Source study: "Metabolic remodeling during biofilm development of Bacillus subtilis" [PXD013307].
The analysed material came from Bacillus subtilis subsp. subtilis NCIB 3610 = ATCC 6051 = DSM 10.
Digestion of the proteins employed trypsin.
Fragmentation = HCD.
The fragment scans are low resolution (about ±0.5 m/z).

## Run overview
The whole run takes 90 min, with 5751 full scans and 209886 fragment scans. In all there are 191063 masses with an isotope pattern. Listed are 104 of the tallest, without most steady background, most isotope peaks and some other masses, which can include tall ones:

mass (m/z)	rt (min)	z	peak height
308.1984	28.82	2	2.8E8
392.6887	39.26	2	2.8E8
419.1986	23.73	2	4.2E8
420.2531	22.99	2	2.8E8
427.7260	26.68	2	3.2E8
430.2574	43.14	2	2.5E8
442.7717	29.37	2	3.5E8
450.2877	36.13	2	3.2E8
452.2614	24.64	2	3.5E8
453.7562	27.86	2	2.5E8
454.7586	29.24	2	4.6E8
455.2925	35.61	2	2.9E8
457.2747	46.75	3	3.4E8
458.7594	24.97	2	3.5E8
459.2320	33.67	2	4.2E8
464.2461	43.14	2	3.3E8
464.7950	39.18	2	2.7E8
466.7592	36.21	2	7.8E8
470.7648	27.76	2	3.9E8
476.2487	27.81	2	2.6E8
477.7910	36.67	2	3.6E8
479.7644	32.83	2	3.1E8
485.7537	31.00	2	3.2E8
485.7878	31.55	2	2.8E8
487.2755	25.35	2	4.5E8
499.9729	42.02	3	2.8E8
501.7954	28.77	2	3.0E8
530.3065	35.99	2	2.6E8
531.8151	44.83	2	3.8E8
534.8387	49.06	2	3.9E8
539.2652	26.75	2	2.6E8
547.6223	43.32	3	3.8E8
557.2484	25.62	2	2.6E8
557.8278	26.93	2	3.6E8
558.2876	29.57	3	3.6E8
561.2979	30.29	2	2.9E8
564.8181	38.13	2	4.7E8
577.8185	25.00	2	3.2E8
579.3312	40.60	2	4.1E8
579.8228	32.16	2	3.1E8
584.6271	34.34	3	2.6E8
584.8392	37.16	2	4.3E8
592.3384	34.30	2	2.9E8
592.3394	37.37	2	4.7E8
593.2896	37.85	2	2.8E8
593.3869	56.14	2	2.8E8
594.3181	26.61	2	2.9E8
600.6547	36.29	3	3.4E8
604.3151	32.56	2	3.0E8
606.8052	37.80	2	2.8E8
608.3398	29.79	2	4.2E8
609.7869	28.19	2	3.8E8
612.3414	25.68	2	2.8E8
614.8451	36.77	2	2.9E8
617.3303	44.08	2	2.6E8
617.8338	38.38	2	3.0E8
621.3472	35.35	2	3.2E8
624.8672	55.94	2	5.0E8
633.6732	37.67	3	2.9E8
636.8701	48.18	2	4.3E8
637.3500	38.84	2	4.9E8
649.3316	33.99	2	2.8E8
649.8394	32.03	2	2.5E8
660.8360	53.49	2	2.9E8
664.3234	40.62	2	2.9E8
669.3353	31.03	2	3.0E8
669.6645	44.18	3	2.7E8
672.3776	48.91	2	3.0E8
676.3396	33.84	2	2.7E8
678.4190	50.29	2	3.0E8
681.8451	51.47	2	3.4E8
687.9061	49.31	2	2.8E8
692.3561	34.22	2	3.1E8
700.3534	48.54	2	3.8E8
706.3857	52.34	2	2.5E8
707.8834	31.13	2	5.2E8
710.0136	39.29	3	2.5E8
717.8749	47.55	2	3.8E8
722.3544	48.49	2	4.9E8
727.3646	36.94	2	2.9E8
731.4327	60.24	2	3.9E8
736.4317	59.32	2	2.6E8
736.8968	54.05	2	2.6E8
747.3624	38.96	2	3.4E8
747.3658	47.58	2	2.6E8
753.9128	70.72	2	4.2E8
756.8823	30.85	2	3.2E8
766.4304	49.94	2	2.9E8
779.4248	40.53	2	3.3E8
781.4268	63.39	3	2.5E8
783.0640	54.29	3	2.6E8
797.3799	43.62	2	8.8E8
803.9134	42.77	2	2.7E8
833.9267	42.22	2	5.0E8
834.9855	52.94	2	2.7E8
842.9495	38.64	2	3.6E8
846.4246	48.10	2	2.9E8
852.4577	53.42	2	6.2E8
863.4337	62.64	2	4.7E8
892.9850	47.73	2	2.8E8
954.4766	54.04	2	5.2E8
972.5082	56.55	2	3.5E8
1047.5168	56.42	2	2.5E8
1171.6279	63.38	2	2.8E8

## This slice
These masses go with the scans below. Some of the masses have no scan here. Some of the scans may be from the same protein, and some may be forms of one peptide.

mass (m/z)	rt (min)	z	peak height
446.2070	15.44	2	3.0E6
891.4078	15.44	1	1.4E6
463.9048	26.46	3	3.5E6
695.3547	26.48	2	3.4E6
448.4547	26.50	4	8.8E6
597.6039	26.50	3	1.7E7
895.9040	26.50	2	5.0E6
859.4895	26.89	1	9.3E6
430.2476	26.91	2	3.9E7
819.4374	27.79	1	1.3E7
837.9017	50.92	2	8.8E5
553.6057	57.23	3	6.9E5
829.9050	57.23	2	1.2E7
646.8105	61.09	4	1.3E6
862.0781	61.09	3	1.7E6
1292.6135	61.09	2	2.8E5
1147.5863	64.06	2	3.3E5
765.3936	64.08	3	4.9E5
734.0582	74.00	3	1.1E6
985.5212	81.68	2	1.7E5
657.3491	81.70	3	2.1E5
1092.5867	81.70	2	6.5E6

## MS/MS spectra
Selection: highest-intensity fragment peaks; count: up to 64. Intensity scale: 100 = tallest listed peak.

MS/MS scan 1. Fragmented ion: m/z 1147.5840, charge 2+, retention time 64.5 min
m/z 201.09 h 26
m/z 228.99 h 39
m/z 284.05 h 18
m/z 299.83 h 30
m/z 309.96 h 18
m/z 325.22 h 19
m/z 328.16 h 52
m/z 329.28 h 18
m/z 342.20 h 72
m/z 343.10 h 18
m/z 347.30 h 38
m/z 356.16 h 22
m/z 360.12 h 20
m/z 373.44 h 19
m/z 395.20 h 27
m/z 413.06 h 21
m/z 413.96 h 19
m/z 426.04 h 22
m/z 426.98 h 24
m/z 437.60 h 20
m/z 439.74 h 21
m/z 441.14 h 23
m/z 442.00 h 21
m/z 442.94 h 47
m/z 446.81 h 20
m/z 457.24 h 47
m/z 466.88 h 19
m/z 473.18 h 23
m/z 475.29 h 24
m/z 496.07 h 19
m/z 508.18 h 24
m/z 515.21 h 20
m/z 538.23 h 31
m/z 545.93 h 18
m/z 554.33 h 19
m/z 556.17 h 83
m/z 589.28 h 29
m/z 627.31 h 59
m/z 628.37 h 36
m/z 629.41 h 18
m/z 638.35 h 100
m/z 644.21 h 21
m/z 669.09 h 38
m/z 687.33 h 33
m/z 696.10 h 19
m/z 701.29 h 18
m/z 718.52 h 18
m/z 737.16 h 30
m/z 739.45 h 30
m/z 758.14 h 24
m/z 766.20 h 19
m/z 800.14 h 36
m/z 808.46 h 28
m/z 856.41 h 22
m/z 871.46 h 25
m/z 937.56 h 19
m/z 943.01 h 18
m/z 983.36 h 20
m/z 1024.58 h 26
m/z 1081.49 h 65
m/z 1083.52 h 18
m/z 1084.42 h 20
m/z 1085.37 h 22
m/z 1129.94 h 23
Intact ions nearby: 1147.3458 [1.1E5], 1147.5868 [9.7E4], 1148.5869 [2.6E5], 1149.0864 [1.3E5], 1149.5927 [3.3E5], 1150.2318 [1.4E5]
Interpreted peaks: y3 (347.30); y4 (475.29); y5 (638.35); y6 (737.16); y7 (808.46); y8 (937.56); y9 (1024.58); y10 (1081.49); b2 (228.99); b3 (342.20); b4 (441.14); b5 (556.17); b6 (669.09); b7 (800.14); b8 (871.46); b10 (1084.42); b5-H2O (538.23); a2 (201.09)
Rank 1: IDLVDLMANVEGSEAVYQTVK, very high, 99%

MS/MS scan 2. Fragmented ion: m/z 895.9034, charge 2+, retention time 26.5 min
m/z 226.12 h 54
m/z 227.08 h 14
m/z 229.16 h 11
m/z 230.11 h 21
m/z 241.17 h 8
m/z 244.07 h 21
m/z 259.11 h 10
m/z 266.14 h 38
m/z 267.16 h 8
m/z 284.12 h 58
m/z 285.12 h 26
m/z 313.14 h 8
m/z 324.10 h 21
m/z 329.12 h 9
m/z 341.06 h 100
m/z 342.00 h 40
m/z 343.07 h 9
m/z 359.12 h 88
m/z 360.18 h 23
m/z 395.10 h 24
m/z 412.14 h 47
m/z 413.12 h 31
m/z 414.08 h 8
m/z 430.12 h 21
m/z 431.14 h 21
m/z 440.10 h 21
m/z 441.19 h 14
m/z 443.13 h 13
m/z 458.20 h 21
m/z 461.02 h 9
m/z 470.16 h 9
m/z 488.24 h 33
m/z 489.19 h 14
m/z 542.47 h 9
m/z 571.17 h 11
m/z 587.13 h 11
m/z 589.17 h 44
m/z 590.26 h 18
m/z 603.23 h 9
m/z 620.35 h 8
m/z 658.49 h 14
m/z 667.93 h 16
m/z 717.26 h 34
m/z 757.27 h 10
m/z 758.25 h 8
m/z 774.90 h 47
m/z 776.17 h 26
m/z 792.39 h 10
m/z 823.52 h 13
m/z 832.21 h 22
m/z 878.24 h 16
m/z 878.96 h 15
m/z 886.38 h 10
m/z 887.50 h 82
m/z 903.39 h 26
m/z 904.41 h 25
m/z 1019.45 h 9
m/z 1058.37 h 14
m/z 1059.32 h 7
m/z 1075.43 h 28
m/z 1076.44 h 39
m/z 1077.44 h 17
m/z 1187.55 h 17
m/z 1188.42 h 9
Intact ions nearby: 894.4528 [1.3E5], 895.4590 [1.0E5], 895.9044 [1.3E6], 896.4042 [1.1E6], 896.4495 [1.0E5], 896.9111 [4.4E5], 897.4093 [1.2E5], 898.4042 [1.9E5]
Interpreted peaks: y2 (284.12); y4 (488.24); y5 (589.17); y7 (903.39); y9 (1075.43); y12²⁺ (717.26); b2 (244.07); b3 (359.12); b4 (458.20); b5 (587.13); y2-H2O (266.14); y4-H2O (470.16); y5-H2O (571.17); y6-H2O (757.27); y9-NH3 (1058.37); y10-NH3 (1187.55); b2-H2O (226.12); b3-H2O (341.06); b4-H2O (440.10); a4 (430.12); b3 13C (360.18); y4 13C (489.19); y5 13C (590.26); y9-NH3 13C (1059.32); y10-NH3 13C (1188.42)
Rank 1: ENDVEEGDKWTGFHK, very high, 99%

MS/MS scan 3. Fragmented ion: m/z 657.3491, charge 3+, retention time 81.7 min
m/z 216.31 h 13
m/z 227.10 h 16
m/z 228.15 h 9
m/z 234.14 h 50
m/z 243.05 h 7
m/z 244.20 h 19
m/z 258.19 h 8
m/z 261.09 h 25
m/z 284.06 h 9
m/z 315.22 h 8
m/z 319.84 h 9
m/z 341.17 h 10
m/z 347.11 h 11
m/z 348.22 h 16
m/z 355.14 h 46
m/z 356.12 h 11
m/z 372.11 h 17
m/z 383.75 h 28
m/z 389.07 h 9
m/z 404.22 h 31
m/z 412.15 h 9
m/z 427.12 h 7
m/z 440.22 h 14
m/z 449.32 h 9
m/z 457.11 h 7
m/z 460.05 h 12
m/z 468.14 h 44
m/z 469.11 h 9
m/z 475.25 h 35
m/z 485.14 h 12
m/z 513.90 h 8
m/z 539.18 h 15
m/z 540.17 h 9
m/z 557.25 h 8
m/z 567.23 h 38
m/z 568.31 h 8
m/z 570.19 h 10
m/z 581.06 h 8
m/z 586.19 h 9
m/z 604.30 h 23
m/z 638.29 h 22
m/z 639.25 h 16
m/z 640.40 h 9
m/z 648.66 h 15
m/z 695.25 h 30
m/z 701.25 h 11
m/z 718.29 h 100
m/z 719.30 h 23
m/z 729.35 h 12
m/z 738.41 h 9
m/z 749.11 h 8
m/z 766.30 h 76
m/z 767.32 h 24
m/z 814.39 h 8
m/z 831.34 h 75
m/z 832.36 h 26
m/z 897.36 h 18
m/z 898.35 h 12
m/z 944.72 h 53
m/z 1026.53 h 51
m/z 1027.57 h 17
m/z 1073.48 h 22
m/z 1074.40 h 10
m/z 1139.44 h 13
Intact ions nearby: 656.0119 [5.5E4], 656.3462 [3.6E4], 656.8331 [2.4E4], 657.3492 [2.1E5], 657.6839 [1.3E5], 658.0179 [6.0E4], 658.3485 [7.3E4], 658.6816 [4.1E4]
Interpreted peaks: y2 (234.14); y3 (347.11); y4 (404.22); y5 (475.25); y6 (604.30); y7 (718.29); y8 (831.34); y10 (1073.48); b2 (227.10); b3 (355.14); b4 (468.14); b5 (567.23); b7 (695.25); b8 (766.30); b9 (897.36); b9²⁺ (449.32); b10 (1026.53); b10²⁺ (513.90); b11 (1139.44); b11²⁺ (570.19); y5-H2O (457.11); y7-NH3 (701.25); y8-NH3 (814.39); a4 or b9-H2O²⁺ (440.22); b6 or y12²⁺ (638.29); b3 13C (356.12); b4 13C (469.11); b5 13C (568.31); y7 13C (719.30); b8 13C (767.32); y8 13C (832.36); b9 13C (898.35); b10 13C (1027.57); y10 13C (1074.40)
Rank 1: PEQIVAGAMELLNEAGISK, very high, 99%

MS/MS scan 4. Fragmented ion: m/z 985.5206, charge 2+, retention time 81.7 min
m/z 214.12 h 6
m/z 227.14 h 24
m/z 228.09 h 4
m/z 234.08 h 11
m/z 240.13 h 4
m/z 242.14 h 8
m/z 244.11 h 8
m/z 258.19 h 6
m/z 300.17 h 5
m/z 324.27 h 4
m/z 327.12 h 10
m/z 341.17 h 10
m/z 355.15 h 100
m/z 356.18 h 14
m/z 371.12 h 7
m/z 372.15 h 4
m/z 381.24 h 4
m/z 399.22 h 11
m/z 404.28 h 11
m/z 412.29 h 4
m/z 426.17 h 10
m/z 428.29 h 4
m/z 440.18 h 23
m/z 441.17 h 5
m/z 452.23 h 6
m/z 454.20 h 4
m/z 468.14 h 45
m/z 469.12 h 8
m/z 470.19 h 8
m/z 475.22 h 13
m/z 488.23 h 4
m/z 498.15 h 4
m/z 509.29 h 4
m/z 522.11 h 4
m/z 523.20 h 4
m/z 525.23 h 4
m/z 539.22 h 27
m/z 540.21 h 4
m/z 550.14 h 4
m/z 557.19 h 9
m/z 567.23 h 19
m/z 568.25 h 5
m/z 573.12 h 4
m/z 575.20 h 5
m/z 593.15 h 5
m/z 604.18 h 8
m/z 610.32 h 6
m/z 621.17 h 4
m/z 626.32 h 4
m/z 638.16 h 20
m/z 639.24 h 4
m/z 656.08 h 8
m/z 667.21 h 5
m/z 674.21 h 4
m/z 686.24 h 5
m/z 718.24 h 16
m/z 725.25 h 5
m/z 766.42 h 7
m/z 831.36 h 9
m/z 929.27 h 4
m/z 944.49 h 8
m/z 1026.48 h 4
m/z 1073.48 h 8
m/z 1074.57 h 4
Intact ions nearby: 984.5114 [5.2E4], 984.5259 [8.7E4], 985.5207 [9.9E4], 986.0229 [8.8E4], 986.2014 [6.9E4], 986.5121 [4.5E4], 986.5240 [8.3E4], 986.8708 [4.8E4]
Same neutral mass as scan 3, at another charge and at about the same time. Recurring here: that scan's b10, y2, y4, y5, y6, y7, y8 and y10.
Interpreted peaks: y2 (234.08); y4 (404.28); y5 (475.22); y6 (604.18); y7 (718.24); y8 (831.36); y9 (944.49); y10 (1073.48); b2 (227.14); b3 (355.15); b4 (468.14); b5 (567.23); b8 (766.42); b10 (1026.48); b5-NH3 (550.14); b6-NH3 (621.17); a3 (327.12); a4 (440.18); a5 (539.22); a6 (610.32); b6 or y12²⁺ (638.16); b3 13C (356.18); b4 13C (469.12); b5 13C (568.25); y10 13C (1074.57)
Rank 1: PEQIVAGAMELLNEAGISK, very high, 99%

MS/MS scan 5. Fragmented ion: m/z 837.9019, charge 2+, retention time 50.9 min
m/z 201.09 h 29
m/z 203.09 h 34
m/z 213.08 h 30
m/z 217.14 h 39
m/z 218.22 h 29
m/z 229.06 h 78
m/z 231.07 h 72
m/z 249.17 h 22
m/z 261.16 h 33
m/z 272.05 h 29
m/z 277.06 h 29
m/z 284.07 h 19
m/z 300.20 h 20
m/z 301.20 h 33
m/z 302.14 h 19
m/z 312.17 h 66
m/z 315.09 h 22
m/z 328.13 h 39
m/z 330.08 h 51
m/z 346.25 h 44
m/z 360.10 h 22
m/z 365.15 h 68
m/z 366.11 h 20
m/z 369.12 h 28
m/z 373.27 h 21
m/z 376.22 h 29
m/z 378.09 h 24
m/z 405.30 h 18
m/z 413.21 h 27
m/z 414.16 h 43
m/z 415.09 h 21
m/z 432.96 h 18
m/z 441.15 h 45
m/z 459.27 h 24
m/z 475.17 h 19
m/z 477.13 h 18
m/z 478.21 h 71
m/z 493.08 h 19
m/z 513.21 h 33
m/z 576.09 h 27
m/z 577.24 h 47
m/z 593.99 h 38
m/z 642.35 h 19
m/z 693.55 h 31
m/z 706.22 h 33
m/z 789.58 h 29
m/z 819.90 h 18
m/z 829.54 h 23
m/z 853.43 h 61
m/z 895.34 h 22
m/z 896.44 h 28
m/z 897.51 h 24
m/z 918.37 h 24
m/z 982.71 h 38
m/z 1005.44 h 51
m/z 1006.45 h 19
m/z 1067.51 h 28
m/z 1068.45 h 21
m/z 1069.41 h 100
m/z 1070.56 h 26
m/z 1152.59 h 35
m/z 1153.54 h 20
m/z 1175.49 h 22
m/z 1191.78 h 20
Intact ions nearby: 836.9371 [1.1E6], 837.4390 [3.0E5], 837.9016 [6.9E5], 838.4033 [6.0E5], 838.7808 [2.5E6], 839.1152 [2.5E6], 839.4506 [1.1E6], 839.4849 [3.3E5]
Interpreted peaks: y3 (365.15); y4 (478.21); y5 (577.24); y6 (706.22); y7 (853.43); y9 (1069.41); b2 (229.06); b3 (330.08); b4 (459.27); b3-H2O (312.17); b4-H2O (441.15); a2 or y2-NH3 (201.09); y3 13C (366.11); y9 13C (1070.56)
Rank 1: LDTEFSEFEVLM(+15.99)AK, very high, 99%

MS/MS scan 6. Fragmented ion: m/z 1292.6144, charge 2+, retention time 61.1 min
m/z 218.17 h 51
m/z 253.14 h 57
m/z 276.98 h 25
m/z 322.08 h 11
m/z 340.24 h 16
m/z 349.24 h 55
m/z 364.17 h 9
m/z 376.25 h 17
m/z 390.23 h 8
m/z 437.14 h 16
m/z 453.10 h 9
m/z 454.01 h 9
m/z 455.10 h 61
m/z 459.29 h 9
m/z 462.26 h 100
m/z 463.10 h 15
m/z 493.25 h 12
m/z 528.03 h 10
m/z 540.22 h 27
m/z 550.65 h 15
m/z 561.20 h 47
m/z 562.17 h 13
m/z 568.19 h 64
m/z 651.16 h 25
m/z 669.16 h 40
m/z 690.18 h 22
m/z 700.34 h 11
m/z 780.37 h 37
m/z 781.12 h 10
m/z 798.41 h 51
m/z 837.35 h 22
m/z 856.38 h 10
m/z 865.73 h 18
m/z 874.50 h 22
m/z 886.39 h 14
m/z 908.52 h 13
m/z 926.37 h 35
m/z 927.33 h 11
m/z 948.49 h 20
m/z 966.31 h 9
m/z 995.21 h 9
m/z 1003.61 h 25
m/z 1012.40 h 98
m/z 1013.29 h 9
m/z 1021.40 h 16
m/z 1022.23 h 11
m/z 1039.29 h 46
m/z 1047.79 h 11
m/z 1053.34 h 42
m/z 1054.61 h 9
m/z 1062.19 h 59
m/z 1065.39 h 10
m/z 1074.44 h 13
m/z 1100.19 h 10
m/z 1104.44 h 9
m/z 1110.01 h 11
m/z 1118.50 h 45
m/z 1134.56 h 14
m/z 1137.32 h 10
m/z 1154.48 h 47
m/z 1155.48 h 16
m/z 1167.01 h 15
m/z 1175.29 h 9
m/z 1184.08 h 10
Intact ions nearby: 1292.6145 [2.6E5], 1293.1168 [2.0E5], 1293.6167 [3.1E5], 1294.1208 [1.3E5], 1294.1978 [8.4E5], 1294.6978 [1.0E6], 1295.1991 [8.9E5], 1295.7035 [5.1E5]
Interpreted peaks: y2 (218.17); y3 (349.24); y4 (462.26); y5 (561.20); y6 (690.18); y7 (837.35); y8 (966.31); y9 (1053.34); b2 (253.14); b3 (340.24); b4 (455.10); b5 (568.19); b6 (669.16); b7 (798.41); b8 (926.37); b9 (1039.29); b10 (1154.48); b17²⁺ (1012.40); b18²⁺ (1062.19); b19²⁺ (1118.50); b3-H2O (322.08); b4-H2O (437.14); b6-H2O (651.16); b7-H2O (780.37); b9-H2O (1021.40); b10-NH3 (1137.32); a5 (540.22); y4 13C (463.10); y5 13C (562.17); b8 13C (927.33); b9-H2O 13C (1022.23); b10 13C (1155.48)
Rank 1: DHSDLTEKLDTEFSEFEVLMAK, very high, 99%

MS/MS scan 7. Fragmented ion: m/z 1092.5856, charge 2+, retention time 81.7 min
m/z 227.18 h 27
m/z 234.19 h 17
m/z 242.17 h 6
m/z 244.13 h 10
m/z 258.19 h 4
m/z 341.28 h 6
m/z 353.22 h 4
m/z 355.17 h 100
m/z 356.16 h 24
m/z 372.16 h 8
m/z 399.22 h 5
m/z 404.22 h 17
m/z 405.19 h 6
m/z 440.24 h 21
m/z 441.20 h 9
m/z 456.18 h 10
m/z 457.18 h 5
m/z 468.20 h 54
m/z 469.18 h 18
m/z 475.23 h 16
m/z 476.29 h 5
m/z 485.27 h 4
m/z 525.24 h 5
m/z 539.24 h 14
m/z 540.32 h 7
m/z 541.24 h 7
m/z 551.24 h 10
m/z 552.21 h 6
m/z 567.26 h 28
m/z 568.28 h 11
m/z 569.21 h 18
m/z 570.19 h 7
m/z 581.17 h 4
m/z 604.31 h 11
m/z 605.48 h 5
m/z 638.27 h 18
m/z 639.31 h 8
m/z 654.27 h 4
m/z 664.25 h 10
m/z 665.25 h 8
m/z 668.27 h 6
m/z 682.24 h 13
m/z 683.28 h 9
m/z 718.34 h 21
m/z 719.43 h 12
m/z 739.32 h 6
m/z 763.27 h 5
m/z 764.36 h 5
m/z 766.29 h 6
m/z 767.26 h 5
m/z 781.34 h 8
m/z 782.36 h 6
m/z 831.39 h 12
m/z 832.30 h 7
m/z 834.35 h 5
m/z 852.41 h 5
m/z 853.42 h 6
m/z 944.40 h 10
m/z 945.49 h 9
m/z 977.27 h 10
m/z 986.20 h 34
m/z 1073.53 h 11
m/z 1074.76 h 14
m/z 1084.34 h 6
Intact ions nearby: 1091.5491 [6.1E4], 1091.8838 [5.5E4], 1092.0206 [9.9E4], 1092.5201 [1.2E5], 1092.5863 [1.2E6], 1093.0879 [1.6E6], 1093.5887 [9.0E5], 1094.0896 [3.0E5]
Relative to scan 4, the neutral mass is about 214.13 Da heavier. The two peak together, so the shorter may have broken off the longer in the ion source. Recurring here: that scan's y2, y4, y5, y6, y7, y8, y9 and y10. Moved by the same mass: that scan's b2 to 441.20 (b4 here), b3 to 569.21 (b5 here), b4 to 682.24 (b6 here), b5 to 781.34 (b7 here).
Interpreted peaks: y2 (234.19); y4 (404.22); y5 (475.23); y6 (604.31); y7 (718.34); y8 (831.39); y9 (944.40); y10 (1073.53); y12²⁺ (638.27); b4 (441.20); b5 (569.21); b6 (682.24); b7 (781.34); b8 (852.41); b5-H2O (551.24); b6-H2O (664.25); b7-NH3 (764.36); b8-H2O (834.35); a5 (541.24); a6 (654.27); y4 13C (405.19); y5 13C (476.29); b5 13C (570.19); y6 13C (605.48); y7 13C (719.43); y8 13C (832.30)
Rank 1: LTPEQIVAGAMELLNEAGISK, very high, 99%

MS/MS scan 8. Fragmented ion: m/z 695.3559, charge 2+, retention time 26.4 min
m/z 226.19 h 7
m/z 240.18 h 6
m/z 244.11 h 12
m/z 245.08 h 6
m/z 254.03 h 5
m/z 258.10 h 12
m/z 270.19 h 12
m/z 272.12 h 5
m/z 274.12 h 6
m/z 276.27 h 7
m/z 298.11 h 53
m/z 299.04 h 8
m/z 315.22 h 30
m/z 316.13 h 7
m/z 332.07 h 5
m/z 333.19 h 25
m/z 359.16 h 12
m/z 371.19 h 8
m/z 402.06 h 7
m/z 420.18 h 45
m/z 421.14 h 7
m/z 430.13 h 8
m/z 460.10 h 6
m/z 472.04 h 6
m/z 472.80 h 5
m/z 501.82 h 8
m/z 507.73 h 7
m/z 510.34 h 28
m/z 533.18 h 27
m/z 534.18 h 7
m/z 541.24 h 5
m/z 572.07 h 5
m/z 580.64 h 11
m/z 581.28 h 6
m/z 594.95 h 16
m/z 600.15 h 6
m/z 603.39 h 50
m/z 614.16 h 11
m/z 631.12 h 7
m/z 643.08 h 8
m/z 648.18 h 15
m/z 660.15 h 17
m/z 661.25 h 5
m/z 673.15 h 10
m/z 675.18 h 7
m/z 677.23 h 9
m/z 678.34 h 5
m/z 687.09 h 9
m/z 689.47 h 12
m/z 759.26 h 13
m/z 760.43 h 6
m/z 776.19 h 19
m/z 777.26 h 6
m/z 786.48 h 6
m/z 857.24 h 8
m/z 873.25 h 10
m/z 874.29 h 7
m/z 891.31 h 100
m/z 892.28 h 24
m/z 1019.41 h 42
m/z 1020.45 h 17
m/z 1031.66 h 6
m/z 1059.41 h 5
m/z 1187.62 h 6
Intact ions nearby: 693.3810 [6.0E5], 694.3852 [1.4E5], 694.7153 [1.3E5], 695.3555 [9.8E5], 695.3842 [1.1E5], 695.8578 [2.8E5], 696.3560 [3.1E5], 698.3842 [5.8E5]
Interpreted peaks: y3 (333.19); y4 (420.18); y5 (533.18); y6 (648.18); y7 (776.19); y8 (891.31); y9 (1019.41); y9²⁺ (510.34); y10²⁺ (603.39); y11²⁺ (660.15); b3 (371.19); b5 (614.16); b7 (857.24); y2-H2O (258.10); y4-H2O (402.06); y6-NH3 (631.12); y7-NH3 (759.26); y8-H2O (873.25); y10-H2O (1187.62); p-NH3²⁺ (687.09); y4 13C (421.14); y5 13C (534.18); y7-NH3 13C (760.43); y7 13C (777.26); y8 13C (892.28); y9 13C (1020.45)
Rank 1: AIWKDQDISGEK, very high, 99%

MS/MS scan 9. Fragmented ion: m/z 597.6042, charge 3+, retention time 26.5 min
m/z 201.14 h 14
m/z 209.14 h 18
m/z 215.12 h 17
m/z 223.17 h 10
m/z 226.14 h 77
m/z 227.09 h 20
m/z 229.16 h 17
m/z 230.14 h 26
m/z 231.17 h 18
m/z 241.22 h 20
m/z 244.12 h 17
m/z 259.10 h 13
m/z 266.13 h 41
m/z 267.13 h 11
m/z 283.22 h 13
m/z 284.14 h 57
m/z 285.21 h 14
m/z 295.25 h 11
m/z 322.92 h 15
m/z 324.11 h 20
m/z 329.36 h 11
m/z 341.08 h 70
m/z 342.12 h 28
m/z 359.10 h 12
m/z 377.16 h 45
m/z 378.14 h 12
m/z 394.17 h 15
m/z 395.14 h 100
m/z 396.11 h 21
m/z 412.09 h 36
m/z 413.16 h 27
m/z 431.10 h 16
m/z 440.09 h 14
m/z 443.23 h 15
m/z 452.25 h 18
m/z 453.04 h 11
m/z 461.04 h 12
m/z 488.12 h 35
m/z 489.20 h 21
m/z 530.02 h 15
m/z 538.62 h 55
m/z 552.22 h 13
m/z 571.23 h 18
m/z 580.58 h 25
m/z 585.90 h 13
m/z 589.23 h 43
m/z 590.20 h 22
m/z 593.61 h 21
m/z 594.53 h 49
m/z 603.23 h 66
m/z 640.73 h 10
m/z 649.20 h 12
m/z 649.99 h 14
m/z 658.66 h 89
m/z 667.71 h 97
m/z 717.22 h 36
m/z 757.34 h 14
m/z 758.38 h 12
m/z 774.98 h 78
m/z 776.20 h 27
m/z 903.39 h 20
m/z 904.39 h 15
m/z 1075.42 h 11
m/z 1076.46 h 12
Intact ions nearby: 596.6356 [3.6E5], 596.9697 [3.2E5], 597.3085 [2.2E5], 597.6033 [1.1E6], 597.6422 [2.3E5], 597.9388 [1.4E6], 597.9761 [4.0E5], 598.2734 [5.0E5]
Same neutral mass as scan 2, in a different charge state and at about the same time. Recurring here: scan 2's b2, b3, y2, y4, y5, y7, y9 and y12²⁺.
Interpreted peaks: y2 (284.14); y3 (431.10); y4 (488.12); y5 (589.23); y5²⁺ (295.25); y7 (903.39); y7²⁺ (452.25); y9 (1075.42); y9²⁺ (538.62); y10²⁺ (603.23); y11²⁺ (667.71); y12²⁺ (717.22); b2 (244.12); b3 (359.10); y2-H2O (266.13); y5-H2O (571.23); y6-H2O (757.34); b3-H2O (341.08); b4-H2O (440.09); y5 13C (590.20)
Rank 1: ENDVEEGDKWTGFHK, very high, 99%

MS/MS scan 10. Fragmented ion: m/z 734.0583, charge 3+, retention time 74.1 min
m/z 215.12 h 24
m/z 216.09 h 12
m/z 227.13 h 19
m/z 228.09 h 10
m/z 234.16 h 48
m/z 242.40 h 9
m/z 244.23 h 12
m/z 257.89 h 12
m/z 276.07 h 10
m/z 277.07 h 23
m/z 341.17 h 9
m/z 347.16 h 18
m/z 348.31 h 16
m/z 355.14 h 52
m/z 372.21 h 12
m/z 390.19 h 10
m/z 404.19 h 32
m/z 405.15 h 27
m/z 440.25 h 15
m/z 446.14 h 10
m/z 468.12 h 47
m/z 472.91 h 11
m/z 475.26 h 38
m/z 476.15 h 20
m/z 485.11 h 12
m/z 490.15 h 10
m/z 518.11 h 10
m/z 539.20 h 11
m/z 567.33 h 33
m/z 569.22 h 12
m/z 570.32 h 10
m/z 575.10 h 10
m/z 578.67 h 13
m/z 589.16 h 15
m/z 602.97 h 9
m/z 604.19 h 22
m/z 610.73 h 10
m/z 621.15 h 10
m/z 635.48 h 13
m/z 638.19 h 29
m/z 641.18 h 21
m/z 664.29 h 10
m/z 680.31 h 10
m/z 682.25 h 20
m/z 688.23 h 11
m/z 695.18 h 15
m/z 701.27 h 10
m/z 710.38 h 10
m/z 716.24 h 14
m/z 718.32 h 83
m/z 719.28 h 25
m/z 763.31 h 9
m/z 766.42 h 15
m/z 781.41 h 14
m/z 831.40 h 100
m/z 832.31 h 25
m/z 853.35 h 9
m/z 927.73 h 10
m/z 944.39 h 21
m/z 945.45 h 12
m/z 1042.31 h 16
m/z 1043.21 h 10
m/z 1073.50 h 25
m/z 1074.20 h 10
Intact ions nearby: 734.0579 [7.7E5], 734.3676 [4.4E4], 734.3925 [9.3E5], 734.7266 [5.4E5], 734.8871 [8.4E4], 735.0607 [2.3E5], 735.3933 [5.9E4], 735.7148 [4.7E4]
Compared with scan 7, this peptide measures about 16.00 Da heavier. The peaks in common include that scan's y2, y4, y5, y6, y7, y8, y9 and y10.
Interpreted peaks: y2 (234.16); y3 (347.16); y4 (404.19); y5 (475.26); y6 (604.19); y7 (718.32); y8 (831.40); y9 (944.39); y9²⁺ (472.91); y10 (1073.50); y11²⁺ (610.73); y14²⁺ (710.38); b2 (215.12); b5 (569.22); b6 (682.25); b7 (781.41); b6-H2O (664.29); y7-NH3 or y14-H2O²⁺ (701.27); y7 13C (719.28); y8 13C (832.31); y9 13C (945.45)
Rank 1: LTPEQIVAGAM(+15.99)ELLNEAGISK, very high, 99%

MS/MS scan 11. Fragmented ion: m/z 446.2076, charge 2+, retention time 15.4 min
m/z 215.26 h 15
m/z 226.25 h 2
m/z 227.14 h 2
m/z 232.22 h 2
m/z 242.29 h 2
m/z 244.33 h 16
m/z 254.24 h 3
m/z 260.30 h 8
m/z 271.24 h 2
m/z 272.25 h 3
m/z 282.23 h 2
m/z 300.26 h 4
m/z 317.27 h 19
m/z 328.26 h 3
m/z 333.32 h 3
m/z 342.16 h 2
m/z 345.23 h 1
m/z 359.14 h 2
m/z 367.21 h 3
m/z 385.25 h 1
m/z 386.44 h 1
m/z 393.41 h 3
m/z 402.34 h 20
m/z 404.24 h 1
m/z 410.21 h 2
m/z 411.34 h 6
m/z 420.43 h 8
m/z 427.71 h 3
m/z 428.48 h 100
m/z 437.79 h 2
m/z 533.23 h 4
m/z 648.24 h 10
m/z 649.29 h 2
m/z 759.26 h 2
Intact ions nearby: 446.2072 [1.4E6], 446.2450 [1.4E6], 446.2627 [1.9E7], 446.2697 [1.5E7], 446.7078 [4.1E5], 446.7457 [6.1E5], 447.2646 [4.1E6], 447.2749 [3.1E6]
Against scan 8, this peptide measures about 498.30 Da lighter. Shared peaks include that scan's y3, y4 and y6.
Interpreted peaks: y3 (333.32); y4 (420.43); y6 (648.24); b2 (244.33); y4-H2O (402.34); b2-H2O (226.25); b2-NH3 (227.14); y6 13C (649.29)
Rank 1: DQDISGEK, very high, 99%

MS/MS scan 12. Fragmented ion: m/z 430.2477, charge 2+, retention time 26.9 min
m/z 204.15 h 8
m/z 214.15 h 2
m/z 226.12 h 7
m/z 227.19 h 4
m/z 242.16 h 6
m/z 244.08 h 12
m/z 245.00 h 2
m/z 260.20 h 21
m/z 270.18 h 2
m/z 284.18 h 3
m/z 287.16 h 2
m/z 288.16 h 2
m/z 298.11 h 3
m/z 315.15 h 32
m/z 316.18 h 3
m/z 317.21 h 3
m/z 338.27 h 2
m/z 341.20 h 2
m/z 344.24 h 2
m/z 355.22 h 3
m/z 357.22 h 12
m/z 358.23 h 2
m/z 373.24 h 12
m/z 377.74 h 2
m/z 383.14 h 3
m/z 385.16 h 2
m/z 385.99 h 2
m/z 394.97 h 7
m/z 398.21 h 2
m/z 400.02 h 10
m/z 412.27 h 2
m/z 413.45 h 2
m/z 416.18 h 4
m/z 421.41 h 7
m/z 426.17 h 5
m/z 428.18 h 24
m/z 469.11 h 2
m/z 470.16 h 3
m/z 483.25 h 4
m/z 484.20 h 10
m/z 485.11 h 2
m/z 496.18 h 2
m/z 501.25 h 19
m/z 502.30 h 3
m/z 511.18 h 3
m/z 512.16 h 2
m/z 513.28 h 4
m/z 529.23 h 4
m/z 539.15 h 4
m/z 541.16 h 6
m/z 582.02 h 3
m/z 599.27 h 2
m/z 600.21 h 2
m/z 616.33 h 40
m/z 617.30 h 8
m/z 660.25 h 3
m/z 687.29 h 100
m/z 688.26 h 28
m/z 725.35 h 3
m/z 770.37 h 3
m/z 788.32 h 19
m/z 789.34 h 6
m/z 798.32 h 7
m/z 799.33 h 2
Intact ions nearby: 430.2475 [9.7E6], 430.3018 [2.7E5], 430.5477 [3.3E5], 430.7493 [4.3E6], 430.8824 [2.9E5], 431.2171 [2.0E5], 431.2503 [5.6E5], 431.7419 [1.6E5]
Interpreted peaks: y2 (260.20); y3 (373.24); y4 (501.25); y5 (616.33); y6 (687.29); y7 (788.32); b3 (244.08); y2-H2O (242.16); y3-H2O (355.22); y4-NH3 (484.20); y5-NH3 (599.27); y7-H2O (770.37); b3-H2O (226.12); b5-NH3 (470.16); y4-NH3 13C (485.11); y4 13C (502.30); y5 13C (617.30); y6 13C (688.26); y7 13C (789.34)
Rank 1: ATADQLLK, very high, 99%

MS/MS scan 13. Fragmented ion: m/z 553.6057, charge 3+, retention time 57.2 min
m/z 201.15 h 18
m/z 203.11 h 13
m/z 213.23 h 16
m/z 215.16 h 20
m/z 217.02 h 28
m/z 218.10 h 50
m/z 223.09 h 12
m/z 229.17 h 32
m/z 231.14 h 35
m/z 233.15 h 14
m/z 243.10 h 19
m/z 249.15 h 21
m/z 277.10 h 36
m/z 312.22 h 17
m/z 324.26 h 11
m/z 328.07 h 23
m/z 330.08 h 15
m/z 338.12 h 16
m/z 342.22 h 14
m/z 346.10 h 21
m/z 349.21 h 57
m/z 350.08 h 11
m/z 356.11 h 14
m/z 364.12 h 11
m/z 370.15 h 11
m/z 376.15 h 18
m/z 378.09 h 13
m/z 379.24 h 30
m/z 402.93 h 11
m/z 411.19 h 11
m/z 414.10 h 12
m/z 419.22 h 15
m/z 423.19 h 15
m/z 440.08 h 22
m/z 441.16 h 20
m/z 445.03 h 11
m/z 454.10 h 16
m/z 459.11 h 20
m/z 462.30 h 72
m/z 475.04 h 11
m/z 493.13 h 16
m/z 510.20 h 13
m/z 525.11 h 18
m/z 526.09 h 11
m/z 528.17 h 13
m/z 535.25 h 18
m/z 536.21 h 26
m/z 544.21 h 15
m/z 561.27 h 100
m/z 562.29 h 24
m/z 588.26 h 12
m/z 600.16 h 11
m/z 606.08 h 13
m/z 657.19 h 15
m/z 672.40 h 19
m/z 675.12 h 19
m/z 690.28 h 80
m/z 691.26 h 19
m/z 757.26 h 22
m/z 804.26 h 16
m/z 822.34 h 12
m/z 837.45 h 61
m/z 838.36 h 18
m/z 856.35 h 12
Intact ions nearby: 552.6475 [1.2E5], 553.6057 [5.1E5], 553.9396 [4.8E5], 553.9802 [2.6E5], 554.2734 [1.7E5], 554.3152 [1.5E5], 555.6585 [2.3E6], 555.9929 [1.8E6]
Against scan 5, the neutral mass is about 15.99 Da lighter. Recurring here: that scan's b2, b3 and b4. Moved by the same mass: that scan's y3 to 349.21, y4 to 462.30, y5 to 561.27, y6 to 690.28, y7 to 837.45.
Interpreted peaks: y2 (218.10); y3 (349.21); y4 (462.30); y5 (561.27); y6 (690.28); y7 (837.45); y7²⁺ (419.22); b2 (229.17); b3 (330.08); b4 (459.11); b7 (822.34); y6-H2O (672.40); b5-H2O (588.26); a2 or y2-NH3 (201.15); y3 13C (350.08); y5 13C (562.29); y6 13C (691.26); y7 13C (838.36)
Rank 1: LDTEFSEFEVLMAK, very high, 99%

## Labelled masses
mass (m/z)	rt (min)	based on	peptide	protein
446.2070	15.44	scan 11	DQDISGEK	efeM
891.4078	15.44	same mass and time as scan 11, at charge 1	DQDISGEK	efeM
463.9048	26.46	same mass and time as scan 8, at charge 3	AIWKDQDISGEK	efeM
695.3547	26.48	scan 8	AIWKDQDISGEK	efeM
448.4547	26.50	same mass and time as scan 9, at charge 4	ENDVEEGDKWTGFHK	efeM
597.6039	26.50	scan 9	ENDVEEGDKWTGFHK	efeM
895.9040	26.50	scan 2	ENDVEEGDKWTGFHK	efeM
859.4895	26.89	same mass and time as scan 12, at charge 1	ATADQLLK	efeM
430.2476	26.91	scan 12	ATADQLLK	efeM
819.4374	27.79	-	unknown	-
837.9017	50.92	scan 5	LDTEFSEFEVLM(+15.99)AK	efeM
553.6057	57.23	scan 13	LDTEFSEFEVLMAK	efeM
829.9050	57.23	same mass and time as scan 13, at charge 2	LDTEFSEFEVLMAK	efeM
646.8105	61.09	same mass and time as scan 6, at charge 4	DHSDLTEKLDTEFSEFEVLMAK	efeM
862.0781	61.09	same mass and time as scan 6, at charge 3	DHSDLTEKLDTEFSEFEVLMAK	efeM
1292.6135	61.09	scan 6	DHSDLTEKLDTEFSEFEVLMAK	efeM
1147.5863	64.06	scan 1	IDLVDLMANVEGSEAVYQTVK	efeM
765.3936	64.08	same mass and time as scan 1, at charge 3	IDLVDLMANVEGSEAVYQTVK	efeM
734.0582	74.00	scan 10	LTPEQIVAGAM(+15.99)ELLNEAGISK	efeM
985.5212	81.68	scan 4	PEQIVAGAMELLNEAGISK	efeM
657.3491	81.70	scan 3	PEQIVAGAMELLNEAGISK	efeM
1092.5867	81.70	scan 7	LTPEQIVAGAMELLNEAGISK	efeM

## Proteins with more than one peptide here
- Scans 1, 2, 3, 4, 5, 6, 7, 8, 9, 10, 11, 12 and 13: 9 peptides of Iron uptake system component EfeM (efeM, P39596). These scans cover residues 216-230, 234-253, 267-287, 298-318 and 324-345 of its 385 residues.